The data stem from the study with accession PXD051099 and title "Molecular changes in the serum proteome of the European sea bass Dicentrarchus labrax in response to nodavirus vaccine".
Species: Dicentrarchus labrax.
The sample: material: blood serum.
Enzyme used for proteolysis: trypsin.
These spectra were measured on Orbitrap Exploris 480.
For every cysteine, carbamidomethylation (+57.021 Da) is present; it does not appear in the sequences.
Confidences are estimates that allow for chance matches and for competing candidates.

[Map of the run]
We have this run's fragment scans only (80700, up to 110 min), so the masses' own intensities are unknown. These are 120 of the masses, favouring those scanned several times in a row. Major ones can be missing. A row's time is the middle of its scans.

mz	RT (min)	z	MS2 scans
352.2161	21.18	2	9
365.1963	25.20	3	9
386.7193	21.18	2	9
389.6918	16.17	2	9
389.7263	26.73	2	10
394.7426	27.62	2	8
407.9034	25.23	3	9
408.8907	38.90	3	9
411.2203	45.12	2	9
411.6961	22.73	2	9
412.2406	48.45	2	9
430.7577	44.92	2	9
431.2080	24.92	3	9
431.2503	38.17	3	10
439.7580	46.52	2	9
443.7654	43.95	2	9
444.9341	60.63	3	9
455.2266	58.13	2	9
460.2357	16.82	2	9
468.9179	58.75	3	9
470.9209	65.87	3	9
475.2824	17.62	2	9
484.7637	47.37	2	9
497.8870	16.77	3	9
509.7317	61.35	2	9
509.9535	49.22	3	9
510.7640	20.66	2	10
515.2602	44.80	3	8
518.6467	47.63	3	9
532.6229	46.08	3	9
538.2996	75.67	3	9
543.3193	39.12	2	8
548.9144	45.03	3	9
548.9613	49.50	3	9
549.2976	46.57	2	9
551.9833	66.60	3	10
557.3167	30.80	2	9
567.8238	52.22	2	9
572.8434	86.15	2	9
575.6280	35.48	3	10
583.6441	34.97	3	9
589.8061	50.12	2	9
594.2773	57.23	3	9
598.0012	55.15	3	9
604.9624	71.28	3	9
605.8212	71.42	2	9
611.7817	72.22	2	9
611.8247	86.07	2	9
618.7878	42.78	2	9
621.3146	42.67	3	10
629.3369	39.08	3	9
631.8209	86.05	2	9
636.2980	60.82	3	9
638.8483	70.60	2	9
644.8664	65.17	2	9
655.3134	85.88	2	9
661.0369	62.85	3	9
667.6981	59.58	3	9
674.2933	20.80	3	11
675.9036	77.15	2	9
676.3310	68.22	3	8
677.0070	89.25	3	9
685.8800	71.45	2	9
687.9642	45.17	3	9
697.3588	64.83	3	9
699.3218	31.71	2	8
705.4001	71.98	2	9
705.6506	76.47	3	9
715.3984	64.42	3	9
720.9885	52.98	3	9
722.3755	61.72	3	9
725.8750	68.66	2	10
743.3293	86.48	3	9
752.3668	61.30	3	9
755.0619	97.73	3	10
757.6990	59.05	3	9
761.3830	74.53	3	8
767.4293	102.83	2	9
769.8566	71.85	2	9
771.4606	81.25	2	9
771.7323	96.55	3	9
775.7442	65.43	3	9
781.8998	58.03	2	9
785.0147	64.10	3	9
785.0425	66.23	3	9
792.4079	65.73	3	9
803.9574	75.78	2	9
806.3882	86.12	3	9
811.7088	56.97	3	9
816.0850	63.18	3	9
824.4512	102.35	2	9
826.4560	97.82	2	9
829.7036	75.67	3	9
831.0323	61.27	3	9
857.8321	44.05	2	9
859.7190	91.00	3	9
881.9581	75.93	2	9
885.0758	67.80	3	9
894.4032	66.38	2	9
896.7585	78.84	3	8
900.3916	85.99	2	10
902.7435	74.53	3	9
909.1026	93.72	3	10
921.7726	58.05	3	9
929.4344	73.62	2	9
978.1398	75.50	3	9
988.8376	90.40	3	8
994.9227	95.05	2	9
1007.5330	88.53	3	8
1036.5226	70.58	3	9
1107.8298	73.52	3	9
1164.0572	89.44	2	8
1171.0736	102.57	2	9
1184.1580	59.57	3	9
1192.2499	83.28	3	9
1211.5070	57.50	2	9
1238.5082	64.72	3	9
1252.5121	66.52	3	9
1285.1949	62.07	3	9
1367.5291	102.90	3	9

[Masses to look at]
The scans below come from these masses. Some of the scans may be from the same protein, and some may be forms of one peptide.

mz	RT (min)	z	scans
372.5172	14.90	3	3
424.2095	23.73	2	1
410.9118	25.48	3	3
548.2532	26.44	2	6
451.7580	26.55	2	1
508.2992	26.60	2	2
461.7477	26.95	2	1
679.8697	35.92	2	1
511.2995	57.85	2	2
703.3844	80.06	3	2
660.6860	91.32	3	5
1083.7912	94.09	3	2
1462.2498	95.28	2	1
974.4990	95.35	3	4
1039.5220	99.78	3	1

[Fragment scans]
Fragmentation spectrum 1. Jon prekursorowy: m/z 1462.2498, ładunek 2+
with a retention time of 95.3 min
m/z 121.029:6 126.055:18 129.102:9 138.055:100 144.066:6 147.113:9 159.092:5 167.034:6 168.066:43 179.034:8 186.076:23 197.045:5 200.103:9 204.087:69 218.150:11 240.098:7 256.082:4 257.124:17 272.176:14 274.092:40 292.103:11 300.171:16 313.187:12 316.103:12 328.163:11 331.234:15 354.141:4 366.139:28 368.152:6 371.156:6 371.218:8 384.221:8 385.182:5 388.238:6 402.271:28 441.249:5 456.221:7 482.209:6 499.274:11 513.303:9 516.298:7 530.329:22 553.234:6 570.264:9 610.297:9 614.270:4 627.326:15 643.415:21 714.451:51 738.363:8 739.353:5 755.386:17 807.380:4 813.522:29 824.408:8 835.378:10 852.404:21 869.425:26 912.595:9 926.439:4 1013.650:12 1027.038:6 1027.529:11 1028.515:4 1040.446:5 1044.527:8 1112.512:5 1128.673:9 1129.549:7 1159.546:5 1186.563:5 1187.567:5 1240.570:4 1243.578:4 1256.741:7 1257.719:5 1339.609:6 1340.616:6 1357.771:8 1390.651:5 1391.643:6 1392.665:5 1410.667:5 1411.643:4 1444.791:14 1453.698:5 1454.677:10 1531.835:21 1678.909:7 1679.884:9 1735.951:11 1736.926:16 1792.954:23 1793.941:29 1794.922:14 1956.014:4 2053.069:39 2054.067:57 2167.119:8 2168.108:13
Fragment annotation:
m/z 129.102: y1-H2O
m/z 147.113: y1
m/z 159.092: immonium W
m/z 200.103: int. AQ
m/z 218.150: y2
m/z 257.124: int. QQ
m/z 272.176: a2
m/z 300.171: b2
m/z 313.187: int. LAQ
m/z 328.163: int. AQQ
m/z 331.234: y3
m/z 385.182: int. QQQ
m/z 402.271: y4
m/z 441.249: int. LAQQ
m/z 456.221: int. AQQQ
m/z 499.274: b4
m/z 513.303: y5-NH3
m/z 530.329: y5
m/z 610.297: b5-NH3
m/z 627.326: b5
m/z 643.415: y6
m/z 714.451: y7
m/z 738.363: b6-NH3
m/z 755.386: b6
m/z 813.522: y8
m/z 852.404: b7-NH3
m/z 869.425: b7
m/z 912.595: y9
m/z 1013.650: y10
m/z 1027.038: y20++
m/z 1112.512: b9-NH3
m/z 1128.673: y11
m/z 1129.549: b9
m/z 1186.563: b10
m/z 1187.567: b10 isotope
m/z 1243.578: b11
m/z 1256.741: y12
m/z 1357.771: y13
m/z 1390.651: b12
m/z 1391.643: b12 isotope
m/z 1444.791: y14
m/z 1531.835: y15
m/z 1678.909: y16
m/z 1735.951: y17
m/z 1792.954: y18
m/z 1956.014: y19
m/z 2053.069: y20
m/z 2054.067: y20 isotope
m/z 2167.119: y21
m/z 2168.108: y21 isotope
Best match: WLAQQQNPYGGFSSTQDTVVALQALAK selected as M+2
Assignment confidence: very strong
Protein: Alpha-2-macroglobulin (LOC127362918, A0A8P4G962)

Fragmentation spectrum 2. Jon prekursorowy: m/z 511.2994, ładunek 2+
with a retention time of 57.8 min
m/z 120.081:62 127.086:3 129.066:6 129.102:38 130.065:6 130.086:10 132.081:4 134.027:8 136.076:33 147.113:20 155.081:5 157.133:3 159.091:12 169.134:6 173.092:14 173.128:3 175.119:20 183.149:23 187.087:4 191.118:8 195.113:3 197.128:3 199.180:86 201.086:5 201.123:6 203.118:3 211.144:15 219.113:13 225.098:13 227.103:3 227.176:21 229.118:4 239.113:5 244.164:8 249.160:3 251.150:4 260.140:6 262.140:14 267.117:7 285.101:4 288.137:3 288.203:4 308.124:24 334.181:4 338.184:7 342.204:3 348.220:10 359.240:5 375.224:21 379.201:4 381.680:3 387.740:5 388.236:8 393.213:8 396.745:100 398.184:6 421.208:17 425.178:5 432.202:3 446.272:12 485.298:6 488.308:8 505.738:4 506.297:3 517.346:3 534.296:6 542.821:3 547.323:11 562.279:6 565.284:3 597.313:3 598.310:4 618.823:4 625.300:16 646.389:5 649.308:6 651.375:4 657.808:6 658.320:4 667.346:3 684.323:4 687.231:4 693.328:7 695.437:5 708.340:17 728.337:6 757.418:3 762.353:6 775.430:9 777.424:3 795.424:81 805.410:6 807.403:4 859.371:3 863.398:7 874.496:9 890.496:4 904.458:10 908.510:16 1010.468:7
Fragment annotation:
m/z 129.102: y1-H2O
m/z 130.086: y1-NH3
m/z 136.076: immonium Y
m/z 147.113: y1
m/z 199.180: a2
m/z 227.176: b2
m/z 262.140: y2
m/z 308.124: int. SGY
m/z 342.204: int. ILD
m/z 375.224: y3
m/z 421.208: int. LSGY
m/z 488.308: y4
m/z 506.297: a5
m/z 534.296: b5
m/z 651.375: y5
m/z 795.424: y7
m/z 890.496: y8-H2O
m/z 908.510: y8
Best match: LLSGYILDK
Assignment confidence: very strong
Protein: Alpha-2-macroglobulin (LOC127362918, A0A8P4G962)

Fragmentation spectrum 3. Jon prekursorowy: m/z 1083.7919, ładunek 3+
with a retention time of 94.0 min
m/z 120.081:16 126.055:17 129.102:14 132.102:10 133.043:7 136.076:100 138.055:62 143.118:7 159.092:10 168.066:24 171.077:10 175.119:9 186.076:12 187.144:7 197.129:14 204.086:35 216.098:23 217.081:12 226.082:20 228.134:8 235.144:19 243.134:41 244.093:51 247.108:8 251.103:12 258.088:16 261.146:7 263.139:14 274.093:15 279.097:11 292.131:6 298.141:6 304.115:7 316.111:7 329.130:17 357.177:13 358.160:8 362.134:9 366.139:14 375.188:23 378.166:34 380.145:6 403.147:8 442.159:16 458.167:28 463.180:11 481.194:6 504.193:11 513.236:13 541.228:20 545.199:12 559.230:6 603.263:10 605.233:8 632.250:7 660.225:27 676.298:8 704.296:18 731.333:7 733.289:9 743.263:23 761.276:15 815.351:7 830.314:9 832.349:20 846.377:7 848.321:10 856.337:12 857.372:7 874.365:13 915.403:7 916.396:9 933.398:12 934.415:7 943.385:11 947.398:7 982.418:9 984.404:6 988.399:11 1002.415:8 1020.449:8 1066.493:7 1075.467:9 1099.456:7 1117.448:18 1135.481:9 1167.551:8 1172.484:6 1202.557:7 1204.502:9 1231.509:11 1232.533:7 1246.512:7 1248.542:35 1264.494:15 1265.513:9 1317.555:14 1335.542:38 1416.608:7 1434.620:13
Fragment annotation:
m/z 132.102: y1
m/z 133.043: immonium C(cam)
m/z 136.076: immonium Y
m/z 235.144: a2
m/z 243.134: y2-H2O
m/z 261.146: y2
m/z 263.139: b2
m/z 304.115: int. TSD
m/z 329.130: int. PCA
m/z 357.177: y3-H2O
m/z 358.160: y3-NH3
m/z 362.134: int. TDY-H2O
m/z 375.188: y3
m/z 378.166: b3
m/z 380.145: int. TDY
m/z 403.147: int. SDEA
m/z 442.159: int. YDY
m/z 458.167: int. PCAE
m/z 481.194: int. TDYT
m/z 513.236: a4
m/z 541.228: b4
m/z 545.199: int. PCAES
m/z 660.225: int. PCAESD
m/z 676.298: a5
m/z 704.296: b5
m/z 832.349: b6
m/z 915.403: b7-H2O
m/z 933.398: b7
m/z 1002.415: b8-H2O
m/z 1020.449: b8
m/z 1117.448: b9-H2O
m/z 1231.509: y11-NH3
m/z 1246.512: b10-H2O
m/z 1248.542: y11
m/z 1264.494: b10
m/z 1317.555: y12-H2O
m/z 1335.542: b11
m/z 1416.608: b12-H2O
m/z 1434.620: b12
Best match: VYDYYQTSDEAVTDYTSPCAESDTINEL
Assignment confidence: very strong
Protein: Alpha-2-macroglobulin (LOC127362918, A0A8P4G962)

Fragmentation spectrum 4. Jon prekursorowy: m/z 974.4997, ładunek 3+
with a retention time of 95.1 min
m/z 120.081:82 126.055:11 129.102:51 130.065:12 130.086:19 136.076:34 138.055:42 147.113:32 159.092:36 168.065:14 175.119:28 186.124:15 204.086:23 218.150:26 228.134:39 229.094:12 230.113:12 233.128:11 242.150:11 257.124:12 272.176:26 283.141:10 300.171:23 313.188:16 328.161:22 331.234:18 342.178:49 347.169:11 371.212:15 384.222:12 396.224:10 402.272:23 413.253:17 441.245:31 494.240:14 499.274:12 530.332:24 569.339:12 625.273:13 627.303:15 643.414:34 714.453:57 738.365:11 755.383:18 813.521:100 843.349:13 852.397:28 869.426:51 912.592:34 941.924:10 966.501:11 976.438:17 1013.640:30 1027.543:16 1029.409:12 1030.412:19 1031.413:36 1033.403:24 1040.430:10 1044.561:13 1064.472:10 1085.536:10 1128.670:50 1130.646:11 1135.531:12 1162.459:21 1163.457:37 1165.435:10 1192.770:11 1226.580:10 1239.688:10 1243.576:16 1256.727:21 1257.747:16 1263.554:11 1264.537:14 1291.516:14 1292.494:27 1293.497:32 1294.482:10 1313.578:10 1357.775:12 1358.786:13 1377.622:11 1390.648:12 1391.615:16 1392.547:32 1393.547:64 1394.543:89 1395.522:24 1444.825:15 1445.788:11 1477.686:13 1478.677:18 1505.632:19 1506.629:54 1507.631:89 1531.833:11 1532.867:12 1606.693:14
Fragment annotation:
m/z 120.081: immonium F
m/z 129.102: y1-H2O
m/z 130.086: y1-NH3
m/z 136.076: immonium Y
m/z 147.113: y1
m/z 159.092: immonium W
m/z 218.150: y2
m/z 272.176: a2
m/z 300.171: b2
m/z 313.188: int. LAQ
m/z 328.161: int. AQQ
m/z 331.234: y3
m/z 371.212: b3
m/z 384.222: int. ALQA
m/z 402.272: y4
m/z 441.245: int. LAQQ
m/z 499.274: b4
m/z 530.332: y5
m/z 643.414: y6
m/z 714.453: y7
m/z 738.365: b6-NH3
m/z 755.383: b6
m/z 813.521: y8
m/z 852.397: b7-NH3
m/z 869.426: b7
m/z 912.592: y9
m/z 1013.640: y10
m/z 1128.670: y11
m/z 1226.580: b11-NH3
m/z 1239.688: y12-NH3
m/z 1243.576: b11
m/z 1256.727: y12
m/z 1357.775: y13
m/z 1358.786: y13 isotope
m/z 1390.648: b12
m/z 1444.825: y14
m/z 1477.686: b13
m/z 1531.833: y15
Best match: WLAQQQNPYGGFSSTQDTVVALQALAK
Assignment confidence: very strong
Protein: Alpha-2-macroglobulin (LOC127362918, A0A8P4G962)

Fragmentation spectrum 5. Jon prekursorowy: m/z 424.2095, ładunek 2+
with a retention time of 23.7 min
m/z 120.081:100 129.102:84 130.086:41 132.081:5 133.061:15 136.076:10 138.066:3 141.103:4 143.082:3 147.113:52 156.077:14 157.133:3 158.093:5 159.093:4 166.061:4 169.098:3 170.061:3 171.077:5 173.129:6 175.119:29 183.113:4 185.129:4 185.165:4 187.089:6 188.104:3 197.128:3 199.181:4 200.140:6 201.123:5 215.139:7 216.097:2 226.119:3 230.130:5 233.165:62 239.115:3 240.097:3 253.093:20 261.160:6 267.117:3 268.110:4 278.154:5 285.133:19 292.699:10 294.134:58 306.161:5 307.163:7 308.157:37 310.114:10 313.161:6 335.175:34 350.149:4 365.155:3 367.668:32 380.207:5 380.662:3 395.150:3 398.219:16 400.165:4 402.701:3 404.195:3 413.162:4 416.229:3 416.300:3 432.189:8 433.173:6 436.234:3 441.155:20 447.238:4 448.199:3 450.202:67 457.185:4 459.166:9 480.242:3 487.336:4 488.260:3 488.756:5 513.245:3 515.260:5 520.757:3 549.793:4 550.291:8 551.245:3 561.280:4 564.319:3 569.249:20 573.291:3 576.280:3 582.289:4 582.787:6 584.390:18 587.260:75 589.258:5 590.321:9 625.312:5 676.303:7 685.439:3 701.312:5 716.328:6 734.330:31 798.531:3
Fragment annotation:
m/z 120.081: immonium F
m/z 129.102: y1-H2O
m/z 130.086: y1-NH3
m/z 147.113: y1
m/z 233.165: a2
m/z 253.093: int. HN[Deamidated]
m/z 261.160: b2
m/z 278.154: y2
m/z 285.133: int. FH
m/z 294.134: y5++
m/z 310.114: int. HN[Deamidated]G
m/z 335.175: y3
m/z 367.668: y6++
m/z 380.207: b3-H2O
m/z 398.219: b3
m/z 400.165: int. FHN[Deamidated]
m/z 432.189: y4-H2O
m/z 433.173: y4-NH3
m/z 441.155: int. HN[Deamidated]GM
m/z 450.202: y4
m/z 457.185: int. FHN[Deamidated]G
m/z 513.245: b4
m/z 587.260: y5
m/z 701.312: b6
m/z 734.330: y6
Best match: LFHN[Deamidated]GMK
Assignment confidence: very strong
Protein: Alpha-2-macroglobulin (LOC127362918, A0A8P4G962)

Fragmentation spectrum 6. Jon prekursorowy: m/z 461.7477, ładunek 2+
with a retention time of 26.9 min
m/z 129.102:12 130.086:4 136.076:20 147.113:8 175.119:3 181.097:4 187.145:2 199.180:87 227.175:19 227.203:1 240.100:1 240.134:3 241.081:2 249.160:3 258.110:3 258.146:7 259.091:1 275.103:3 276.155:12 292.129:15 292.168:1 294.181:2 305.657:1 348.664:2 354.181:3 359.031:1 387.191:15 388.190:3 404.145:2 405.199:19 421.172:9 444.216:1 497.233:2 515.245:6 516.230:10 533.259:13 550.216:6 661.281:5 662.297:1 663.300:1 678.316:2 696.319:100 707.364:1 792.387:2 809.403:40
Fragment annotation:
m/z 129.102: y1-H2O
m/z 130.086: y1-NH3
m/z 136.076: immonium Y
m/z 147.113: y1
m/z 199.180: a2
m/z 227.175: b2
m/z 240.100: int. QE-H2O
m/z 241.081: int. EE-H2O
m/z 258.110: int. QE
m/z 258.146: y2-H2O
m/z 259.091: int. EE
m/z 276.155: y2
m/z 292.129: int. YQ
m/z 348.664: y5++
m/z 387.191: y3-H2O
m/z 405.199: y3
m/z 421.172: int. YQE
m/z 515.245: y4-H2O
m/z 516.230: y4-NH3
m/z 533.259: y4
m/z 550.216: int. YQEE
m/z 678.316: y5-H2O
m/z 696.319: y5
m/z 809.403: y6
Best match: LLYQEEK
Assignment confidence: very strong
Protein: Alpha-2-macroglobulin (LOC127362918, A0A8P4G962)

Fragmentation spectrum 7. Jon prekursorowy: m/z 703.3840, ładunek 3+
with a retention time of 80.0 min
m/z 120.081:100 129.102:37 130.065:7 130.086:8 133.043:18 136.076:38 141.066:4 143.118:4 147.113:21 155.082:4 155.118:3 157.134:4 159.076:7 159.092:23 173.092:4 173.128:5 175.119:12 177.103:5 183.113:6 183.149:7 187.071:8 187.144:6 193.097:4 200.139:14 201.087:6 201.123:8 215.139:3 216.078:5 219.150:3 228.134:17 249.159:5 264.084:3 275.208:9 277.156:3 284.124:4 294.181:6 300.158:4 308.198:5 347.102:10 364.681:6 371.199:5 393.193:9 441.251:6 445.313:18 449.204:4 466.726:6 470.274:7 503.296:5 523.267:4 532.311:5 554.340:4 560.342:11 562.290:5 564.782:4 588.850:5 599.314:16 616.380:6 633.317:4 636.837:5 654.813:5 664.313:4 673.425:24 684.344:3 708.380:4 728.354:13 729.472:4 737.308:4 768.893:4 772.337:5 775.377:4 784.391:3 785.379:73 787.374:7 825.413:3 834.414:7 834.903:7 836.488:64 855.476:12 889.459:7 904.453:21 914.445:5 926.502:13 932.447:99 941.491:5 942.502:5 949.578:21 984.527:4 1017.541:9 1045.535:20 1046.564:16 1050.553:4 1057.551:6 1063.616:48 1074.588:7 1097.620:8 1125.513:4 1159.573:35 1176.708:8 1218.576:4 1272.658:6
Fragment annotation:
m/z 120.081: b2-NH3++
m/z 129.102: y1-H2O
m/z 130.086: y1-NH3
m/z 136.076: immonium Y
m/z 147.113: y1
m/z 159.076: int. EG-CO
m/z 177.103: b3-H2O++
m/z 187.071: int. EG
m/z 200.139: int. IN-CO
m/z 228.134: int. IN
m/z 249.159: int. IY-CO
m/z 275.208: y2
m/z 277.156: int. IY
m/z 300.158: b5++
m/z 364.681: b6++
m/z 371.199: b3
m/z 393.193: b7++
m/z 445.313: y4
m/z 449.204: int. YLDG
m/z 466.726: b8++
m/z 470.274: b4
m/z 523.267: b9++
m/z 532.311: y9++
m/z 560.342: y5
m/z 588.850: y10++
m/z 599.314: b5
m/z 636.837: b11++
m/z 673.425: y6
m/z 728.354: b6
m/z 785.379: b7
m/z 836.488: y7
m/z 904.453: a8
m/z 914.445: b8-H2O
m/z 932.447: b8
m/z 949.578: y8
m/z 1017.541: a9
m/z 1045.535: b9
m/z 1063.616: y9
m/z 1159.573: b10
m/z 1176.708: y10
m/z 1272.658: b11
Best match: RVDVEEGFINIYLDGLKK
Assignment confidence: very strong
Protein: Alpha-2-macroglobulin (LOC127362918, A0A8P4G962)

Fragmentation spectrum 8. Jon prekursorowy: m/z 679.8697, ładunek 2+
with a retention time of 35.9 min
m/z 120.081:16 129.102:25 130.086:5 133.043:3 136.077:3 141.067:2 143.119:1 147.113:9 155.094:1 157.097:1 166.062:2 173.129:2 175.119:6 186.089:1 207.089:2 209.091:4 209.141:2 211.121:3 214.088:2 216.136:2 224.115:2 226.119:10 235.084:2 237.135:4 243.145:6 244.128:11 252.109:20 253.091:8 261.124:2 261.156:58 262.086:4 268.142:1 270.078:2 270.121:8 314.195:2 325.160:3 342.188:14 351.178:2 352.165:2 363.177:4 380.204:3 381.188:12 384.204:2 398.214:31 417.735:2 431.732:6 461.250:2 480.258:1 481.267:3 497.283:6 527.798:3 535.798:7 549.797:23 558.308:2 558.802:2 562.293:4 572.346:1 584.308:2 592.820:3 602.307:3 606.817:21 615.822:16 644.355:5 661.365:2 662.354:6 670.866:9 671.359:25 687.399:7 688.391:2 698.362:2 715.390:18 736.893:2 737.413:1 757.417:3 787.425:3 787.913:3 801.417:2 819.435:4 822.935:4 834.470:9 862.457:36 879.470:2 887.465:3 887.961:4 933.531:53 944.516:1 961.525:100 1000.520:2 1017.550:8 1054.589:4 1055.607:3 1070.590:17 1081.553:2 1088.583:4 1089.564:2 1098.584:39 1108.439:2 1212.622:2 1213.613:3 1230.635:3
Fragment annotation:
m/z 120.081: immonium F
m/z 129.102: y1-H2O
m/z 130.086: y1-NH3
m/z 136.077: immonium Y
m/z 147.113: y1
m/z 186.089: b3
m/z 209.141: int. VH-CO
m/z 224.115: int. HN-CO
m/z 237.135: int. VH
m/z 243.145: y2-H2O
m/z 244.128: y2-NH3
m/z 252.109: int. HN
m/z 261.124: int. PY
m/z 261.156: y2
m/z 314.195: a4
m/z 325.160: b4-NH3
m/z 342.188: b4
m/z 351.178: int. VHN
m/z 380.204: y3-H2O
m/z 381.188: y3-NH3
m/z 384.204: int. FVH
m/z 398.214: y3
m/z 431.732: b8++
m/z 480.258: y4-NH3
m/z 481.267: b9++
m/z 497.283: y4
m/z 549.797: b10++
m/z 602.307: b6
m/z 606.817: b11++
m/z 644.355: y5
m/z 670.866: precursor-H2O++
m/z 671.359: precursor-NH3++
m/z 687.399: a7
m/z 698.362: b7-NH3
m/z 715.390: b7
m/z 862.457: b8
m/z 933.531: a9
m/z 961.525: b9
m/z 1000.520: y8-NH3
m/z 1017.550: y8
m/z 1070.590: a10
m/z 1081.553: b10-NH3
m/z 1098.584: b10
m/z 1212.622: b11
Best match: GGARPYIFVHNK
Assignment confidence: very strong
Protein: Alpha-2-macroglobulin (LOC127362918, A0A8P4G962)

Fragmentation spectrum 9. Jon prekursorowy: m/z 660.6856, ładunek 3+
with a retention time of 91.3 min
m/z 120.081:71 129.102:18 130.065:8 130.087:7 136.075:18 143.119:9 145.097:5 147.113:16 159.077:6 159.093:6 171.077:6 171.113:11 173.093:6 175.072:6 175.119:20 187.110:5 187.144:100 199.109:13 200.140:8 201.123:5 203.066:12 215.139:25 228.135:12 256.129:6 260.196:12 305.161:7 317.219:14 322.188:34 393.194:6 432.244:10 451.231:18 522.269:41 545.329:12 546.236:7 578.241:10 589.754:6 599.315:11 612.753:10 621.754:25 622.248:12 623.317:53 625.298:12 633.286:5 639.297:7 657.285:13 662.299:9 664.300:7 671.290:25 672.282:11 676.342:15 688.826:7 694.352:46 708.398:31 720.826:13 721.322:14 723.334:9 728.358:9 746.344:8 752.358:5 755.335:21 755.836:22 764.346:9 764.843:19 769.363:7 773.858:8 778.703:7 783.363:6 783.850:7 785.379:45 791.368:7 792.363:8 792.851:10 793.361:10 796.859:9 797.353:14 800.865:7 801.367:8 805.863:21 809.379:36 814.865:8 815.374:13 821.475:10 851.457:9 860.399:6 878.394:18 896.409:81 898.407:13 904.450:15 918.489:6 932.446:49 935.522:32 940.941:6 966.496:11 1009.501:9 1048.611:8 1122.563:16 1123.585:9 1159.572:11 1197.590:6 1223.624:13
Compared with scan 7, the neutral mass is about 128.10 Da lighter. The peaks in common include that scan's b5, b6, b7, b7++, b8, b10 and y1. Shifted by that mass: that scan's y4 to 317.219 (y3 here), y5 to 432.244 (y4 here), y6 to 545.329 (y5 here), y7 to 708.398 (y6 here), y8 to 821.475 (y7 here).
Fragment annotation:
m/z 120.081: b2-NH3++
m/z 129.102: y1-H2O
m/z 130.087: y1-NH3
m/z 136.075: immonium Y
m/z 147.113: y1
m/z 260.196: y2
m/z 317.219: y3
m/z 393.194: b7++
m/z 432.244: y4
m/z 545.329: y5
m/z 599.315: b5
m/z 708.398: y6
m/z 728.358: b6
m/z 785.379: b7
m/z 821.475: y7
m/z 904.450: a8
m/z 918.489: y8-NH3
m/z 932.446: b8
m/z 935.522: y8
m/z 1048.611: y9
m/z 1159.572: b10
Best match: RVDVEEGFINIYLDGLK
Assignment confidence: very strong
Protein: Alpha-2-macroglobulin (LOC127362918, A0A8P4G962)

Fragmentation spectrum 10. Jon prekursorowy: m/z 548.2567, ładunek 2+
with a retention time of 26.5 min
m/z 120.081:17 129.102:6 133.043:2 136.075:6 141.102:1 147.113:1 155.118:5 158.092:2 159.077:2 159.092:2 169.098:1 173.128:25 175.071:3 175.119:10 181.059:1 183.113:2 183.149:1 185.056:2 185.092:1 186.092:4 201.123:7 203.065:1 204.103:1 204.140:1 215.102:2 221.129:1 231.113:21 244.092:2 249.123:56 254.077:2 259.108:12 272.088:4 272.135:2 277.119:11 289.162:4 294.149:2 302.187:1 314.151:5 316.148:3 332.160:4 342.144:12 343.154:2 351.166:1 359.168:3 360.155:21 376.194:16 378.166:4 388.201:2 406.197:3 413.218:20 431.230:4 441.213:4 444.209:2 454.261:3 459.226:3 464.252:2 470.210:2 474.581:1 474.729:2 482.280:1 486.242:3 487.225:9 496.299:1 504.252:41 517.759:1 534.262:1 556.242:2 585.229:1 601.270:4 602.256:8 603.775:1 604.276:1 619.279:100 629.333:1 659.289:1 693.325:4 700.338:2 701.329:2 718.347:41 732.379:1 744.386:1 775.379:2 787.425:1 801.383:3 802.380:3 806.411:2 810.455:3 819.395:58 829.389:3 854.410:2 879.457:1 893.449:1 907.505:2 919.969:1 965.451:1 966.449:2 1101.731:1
Fragment annotation:
m/z 120.081: immonium F
m/z 158.092: y1-NH3
m/z 173.128: int. TV-CO
m/z 175.119: y1
m/z 183.113: int. TV-H2O
m/z 201.123: int. TV
m/z 215.102: int. VD
m/z 244.092: int. DQ
m/z 249.123: a2
m/z 259.108: b2-H2O
m/z 272.135: y2-NH3
m/z 277.119: b2
m/z 289.162: y2
m/z 316.148: int. TVD
m/z 351.166: y6-NH3++
m/z 359.168: y3-NH3
m/z 360.155: b3-H2O
m/z 376.194: y3
m/z 378.166: b3
m/z 444.209: int. TVDQ
m/z 459.226: b4-H2O
m/z 474.729: y8-H2O++
m/z 486.242: y4-H2O
m/z 487.225: y4-NH3
m/z 504.252: y4
m/z 601.270: y5-H2O
m/z 602.256: y5-NH3
m/z 619.279: y5
m/z 700.338: y6-H2O
m/z 718.347: y6
m/z 801.383: y7-H2O
m/z 819.395: y7
Best match: EFTVDQSNR
Assignment confidence: very strong
Protein: Alpha-2-macroglobulin (LOC127362918, A0A8P4G962)

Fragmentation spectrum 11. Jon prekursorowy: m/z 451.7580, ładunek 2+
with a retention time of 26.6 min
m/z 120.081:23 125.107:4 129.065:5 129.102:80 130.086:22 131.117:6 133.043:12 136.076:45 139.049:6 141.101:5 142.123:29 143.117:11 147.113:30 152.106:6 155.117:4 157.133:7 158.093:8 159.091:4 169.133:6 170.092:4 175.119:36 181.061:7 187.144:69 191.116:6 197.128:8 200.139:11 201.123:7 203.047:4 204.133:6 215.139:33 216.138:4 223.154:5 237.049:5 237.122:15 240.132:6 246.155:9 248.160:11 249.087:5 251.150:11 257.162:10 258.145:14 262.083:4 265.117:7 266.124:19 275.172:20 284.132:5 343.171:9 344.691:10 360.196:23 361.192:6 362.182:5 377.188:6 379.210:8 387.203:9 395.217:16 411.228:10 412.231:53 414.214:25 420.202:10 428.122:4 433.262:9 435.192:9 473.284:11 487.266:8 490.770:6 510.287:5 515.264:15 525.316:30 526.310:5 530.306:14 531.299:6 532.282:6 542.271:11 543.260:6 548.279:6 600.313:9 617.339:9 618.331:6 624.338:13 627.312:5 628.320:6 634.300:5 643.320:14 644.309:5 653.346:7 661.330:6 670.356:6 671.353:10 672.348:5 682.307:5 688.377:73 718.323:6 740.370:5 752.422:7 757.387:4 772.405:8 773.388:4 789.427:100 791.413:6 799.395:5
Fragment annotation:
m/z 129.102: y1-H2O
m/z 130.086: y1-NH3
m/z 136.076: immonium Y
m/z 147.113: y1
m/z 187.144: a2
m/z 197.128: b2-H2O
m/z 215.139: b2
m/z 223.154: int. LH-CO
m/z 237.122: int. TY-CO
m/z 251.150: int. LH
m/z 257.162: y2-H2O
m/z 258.145: y2-NH3
m/z 265.117: int. TY
m/z 266.124: int. HQ
m/z 275.172: y2
m/z 344.691: y5++
m/z 379.210: int. LHQ
m/z 395.217: y6++
m/z 412.231: y3
m/z 414.214: int. YLH
m/z 515.264: int. TYLH
m/z 525.316: y4
m/z 542.271: int. YLHQ
m/z 671.353: y5-NH3
m/z 688.377: y5
m/z 772.405: y6-NH3
m/z 789.427: y6
Best match: ITYLHQK
Assignment confidence: very strong
Protein: Alpha-2-macroglobulin (LOC127362918, A0A8P4G962)

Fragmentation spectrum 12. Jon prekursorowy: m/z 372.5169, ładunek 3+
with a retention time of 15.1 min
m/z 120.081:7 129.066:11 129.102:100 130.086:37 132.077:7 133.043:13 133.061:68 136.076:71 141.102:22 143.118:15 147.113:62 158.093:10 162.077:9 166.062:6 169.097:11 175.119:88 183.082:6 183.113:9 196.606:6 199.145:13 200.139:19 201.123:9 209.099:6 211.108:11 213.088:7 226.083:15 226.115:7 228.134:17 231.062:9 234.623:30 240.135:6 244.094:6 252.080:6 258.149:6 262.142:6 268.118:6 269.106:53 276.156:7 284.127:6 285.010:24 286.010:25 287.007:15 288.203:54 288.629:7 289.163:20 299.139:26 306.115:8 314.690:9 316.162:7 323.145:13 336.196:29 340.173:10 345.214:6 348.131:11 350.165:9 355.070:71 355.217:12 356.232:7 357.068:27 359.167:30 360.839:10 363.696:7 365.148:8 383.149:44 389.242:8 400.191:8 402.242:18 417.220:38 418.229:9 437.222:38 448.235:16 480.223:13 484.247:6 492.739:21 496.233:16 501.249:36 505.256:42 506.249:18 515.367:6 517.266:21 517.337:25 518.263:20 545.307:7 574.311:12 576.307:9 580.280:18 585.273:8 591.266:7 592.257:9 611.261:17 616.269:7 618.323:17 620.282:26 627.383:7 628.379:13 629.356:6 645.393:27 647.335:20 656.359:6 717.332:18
Fragment annotation:
m/z 133.043: immonium C(cam)
m/z 158.093: y1-NH3
m/z 175.119: y1
m/z 226.083: b2-NH3
m/z 288.203: y2
m/z 350.165: y6-H2O++
m/z 359.167: y6++
m/z 437.222: y7++
m/z 448.235: y3
m/z 492.739: y8-NH3++
m/z 501.249: y8++
m/z 505.256: y4
m/z 620.282: y5
m/z 717.332: y6
Best match: NQRPDGCIR
Assignment confidence: very strong
Protein: Alpha-2-macroglobulin (LOC127362918, A0A8P4G962)

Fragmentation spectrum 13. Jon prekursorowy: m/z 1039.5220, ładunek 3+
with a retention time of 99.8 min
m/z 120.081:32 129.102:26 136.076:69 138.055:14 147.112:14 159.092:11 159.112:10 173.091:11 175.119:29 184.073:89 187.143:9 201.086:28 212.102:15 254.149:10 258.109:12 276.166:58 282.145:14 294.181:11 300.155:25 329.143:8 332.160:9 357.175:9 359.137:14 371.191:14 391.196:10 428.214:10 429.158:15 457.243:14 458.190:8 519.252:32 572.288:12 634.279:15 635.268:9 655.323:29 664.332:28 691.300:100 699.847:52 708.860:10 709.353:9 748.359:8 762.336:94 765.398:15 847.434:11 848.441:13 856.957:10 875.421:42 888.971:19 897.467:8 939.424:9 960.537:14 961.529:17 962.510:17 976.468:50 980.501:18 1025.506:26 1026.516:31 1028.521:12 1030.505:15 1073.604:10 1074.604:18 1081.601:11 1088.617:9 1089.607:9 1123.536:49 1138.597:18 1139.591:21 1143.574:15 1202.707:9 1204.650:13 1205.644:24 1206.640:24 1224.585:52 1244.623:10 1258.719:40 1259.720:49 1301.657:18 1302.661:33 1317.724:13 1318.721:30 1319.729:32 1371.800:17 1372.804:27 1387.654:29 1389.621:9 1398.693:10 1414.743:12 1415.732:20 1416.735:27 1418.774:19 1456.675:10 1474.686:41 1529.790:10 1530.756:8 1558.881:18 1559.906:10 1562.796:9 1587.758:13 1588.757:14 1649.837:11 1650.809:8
Fragment annotation:
m/z 120.081: immonium F
m/z 136.076: immonium Y
m/z 173.091: a2
m/z 175.119: y1
m/z 201.086: b2
m/z 276.166: y2
m/z 282.145: b3-H2O
m/z 300.155: b3
m/z 371.191: b4
m/z 391.196: y3
m/z 428.214: b5
m/z 519.252: y4
m/z 634.279: y5
m/z 691.300: y6
m/z 762.336: y7
m/z 875.421: y8
m/z 976.468: y9
m/z 980.501: b10
m/z 1123.536: y10
m/z 1143.574: b11
m/z 1224.585: y11
m/z 1244.623: b12
m/z 1387.654: y12
m/z 1398.693: b14-H2O
m/z 1456.675: y13-H2O
m/z 1474.686: y13
m/z 1529.790: b15
m/z 1587.758: y14
m/z 1588.757: y14 isotope
Best match: EAVAGPLDNLYTTALLSYTFTLAGDQDTR
Assignment confidence: very strong
Protein: Alpha-2-macroglobulin (LOC127362918, A0A8P4G962)
Probably mixed in: VAGEYWLGLENILLLSMR (2+, m/z 1039.06): b4 357.175, y9 1088.617, y11 1258.719, y12 1371.800

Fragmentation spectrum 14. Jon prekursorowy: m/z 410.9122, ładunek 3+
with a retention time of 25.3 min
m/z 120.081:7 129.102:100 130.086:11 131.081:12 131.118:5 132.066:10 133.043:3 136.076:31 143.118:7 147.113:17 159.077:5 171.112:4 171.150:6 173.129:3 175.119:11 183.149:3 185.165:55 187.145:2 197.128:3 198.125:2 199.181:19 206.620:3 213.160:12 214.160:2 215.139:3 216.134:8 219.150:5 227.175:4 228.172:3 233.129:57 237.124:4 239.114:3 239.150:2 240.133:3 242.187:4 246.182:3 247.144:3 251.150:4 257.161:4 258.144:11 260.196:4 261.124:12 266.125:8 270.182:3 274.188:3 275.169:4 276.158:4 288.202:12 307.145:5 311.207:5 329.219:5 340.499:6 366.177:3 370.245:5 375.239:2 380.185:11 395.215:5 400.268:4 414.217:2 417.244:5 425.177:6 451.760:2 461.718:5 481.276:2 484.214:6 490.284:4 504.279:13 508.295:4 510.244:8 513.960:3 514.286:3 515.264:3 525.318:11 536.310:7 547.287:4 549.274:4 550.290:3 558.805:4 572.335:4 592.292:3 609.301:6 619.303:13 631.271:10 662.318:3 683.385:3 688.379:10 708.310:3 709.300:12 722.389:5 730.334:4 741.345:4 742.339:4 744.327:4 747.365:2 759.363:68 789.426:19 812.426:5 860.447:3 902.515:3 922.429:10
Against scan 11, the neutral mass is about 328.21 Da heavier. Recurring here: scan 11's y1, y2, y4, y5, y6 and y6++.
Fragment annotation:
m/z 129.102: y1-H2O
m/z 130.086: y1-NH3
m/z 136.076: immonium Y
m/z 147.113: y1
m/z 198.125: b2-H2O
m/z 206.620: y3++
m/z 216.134: b2
m/z 257.161: y2-H2O
m/z 258.144: y2-NH3
m/z 275.169: y2
m/z 311.207: b3-H2O
m/z 329.219: b3
m/z 395.215: y6++
m/z 451.760: y7++
m/z 508.295: y8++
m/z 525.318: y4
m/z 688.379: y5
m/z 789.426: y6
m/z 902.515: y7
Best match: SKLITYLHQK
Assignment confidence: very strong
Protein: Alpha-2-macroglobulin (LOC127362918, A0A8P4G962)

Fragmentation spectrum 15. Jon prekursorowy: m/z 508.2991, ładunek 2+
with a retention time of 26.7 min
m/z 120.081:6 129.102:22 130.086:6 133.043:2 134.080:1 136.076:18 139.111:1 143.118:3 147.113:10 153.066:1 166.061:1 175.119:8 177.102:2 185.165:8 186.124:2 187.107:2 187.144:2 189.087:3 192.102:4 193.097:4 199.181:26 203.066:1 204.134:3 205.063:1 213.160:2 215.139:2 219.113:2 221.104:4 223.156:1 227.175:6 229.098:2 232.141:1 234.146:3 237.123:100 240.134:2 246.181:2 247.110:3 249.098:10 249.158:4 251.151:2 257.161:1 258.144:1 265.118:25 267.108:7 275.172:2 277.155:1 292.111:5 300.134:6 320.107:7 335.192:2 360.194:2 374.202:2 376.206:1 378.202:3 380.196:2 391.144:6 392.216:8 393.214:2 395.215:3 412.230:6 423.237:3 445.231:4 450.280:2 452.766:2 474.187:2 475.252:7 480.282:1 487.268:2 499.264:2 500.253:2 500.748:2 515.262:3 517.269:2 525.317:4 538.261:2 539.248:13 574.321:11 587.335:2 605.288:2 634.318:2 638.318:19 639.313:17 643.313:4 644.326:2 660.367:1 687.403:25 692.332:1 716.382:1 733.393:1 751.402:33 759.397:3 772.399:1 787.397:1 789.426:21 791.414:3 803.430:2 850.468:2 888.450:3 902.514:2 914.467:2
Relative to scan 11, the neutral mass is about 113.08 Da heavier. The peaks in common include that scan's y1, y2, y3, y4, y6 and y6++.
Fragment annotation:
m/z 129.102: y1-H2O
m/z 130.086: y1-NH3
m/z 136.076: immonium Y
m/z 147.113: y1
m/z 199.181: a2
m/z 227.175: b2
m/z 257.161: y2-H2O
m/z 258.144: y2-NH3
m/z 275.172: y2
m/z 395.215: y6++
m/z 412.230: y3
m/z 525.317: y4
m/z 772.399: y6-NH3
m/z 789.426: y6
m/z 902.514: y7
Best match: LITYLHQK
Assignment confidence: very strong
Protein: Alpha-2-macroglobulin (LOC127362918, A0A8P4G962)
Probably mixed in: TYLVM[Oxidation]GTSK (2+, m/z 508.26): y2 234.146, b2 265.118, y3 335.192, b3 378.202, y4 392.216, y5 539.248, y6 638.318, y7 751.402, y8 914.467

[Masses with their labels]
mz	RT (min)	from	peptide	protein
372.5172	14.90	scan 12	NQRPDGCIR	Alpha-2-macroglobulin (A0A8P4G962)
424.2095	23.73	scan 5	LFHN[Deamidated]GMK	Alpha-2-macroglobulin (A0A8P4G962)
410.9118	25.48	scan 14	SKLITYLHQK	Alpha-2-macroglobulin (A0A8P4G962)
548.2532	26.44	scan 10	EFTVDQSNR	Alpha-2-macroglobulin (A0A8P4G962)
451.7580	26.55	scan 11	ITYLHQK	Alpha-2-macroglobulin (A0A8P4G962)
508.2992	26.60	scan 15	LITYLHQK	Alpha-2-macroglobulin (A0A8P4G962)
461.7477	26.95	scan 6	LLYQEEK	Alpha-2-macroglobulin (A0A8P4G962)
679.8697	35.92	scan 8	GGARPYIFVHNK	Alpha-2-macroglobulin (A0A8P4G962)
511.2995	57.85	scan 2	LLSGYILDK	Alpha-2-macroglobulin (A0A8P4G962)
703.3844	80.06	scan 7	RVDVEEGFINIYLDGLKK	Alpha-2-macroglobulin (A0A8P4G962)
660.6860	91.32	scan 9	RVDVEEGFINIYLDGLK	Alpha-2-macroglobulin (A0A8P4G962)
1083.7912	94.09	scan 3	VYDYYQTSDEAVTDYTSPCAESDTINEL	Alpha-2-macroglobulin (A0A8P4G962)
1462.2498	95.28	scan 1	WLAQQQNPYGGFSSTQDTVVALQALAK selected as M+2	Alpha-2-macroglobulin (A0A8P4G962)
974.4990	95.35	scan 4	WLAQQQNPYGGFSSTQDTVVALQALAK	Alpha-2-macroglobulin (A0A8P4G962)
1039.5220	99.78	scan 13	EAVAGPLDNLYTTALLSYTFTLAGDQDTR	Alpha-2-macroglobulin (A0A8P4G962)

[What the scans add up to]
- Scans 1, 2, 3, 4, 5, 6, 7, 8, 9, 10, 11, 12, 13, 14 and 15: 14 peptides of Alpha-2-macroglobulin (LOC127362918, A0A8P4G962). These scans cover residues 1097-1108, 1120-1128, 1133-1139, 1177-1215, 1270-1296, 1321-1336, 1414-1422, 1436-1453 and 1479-1506 of its 1506 residues.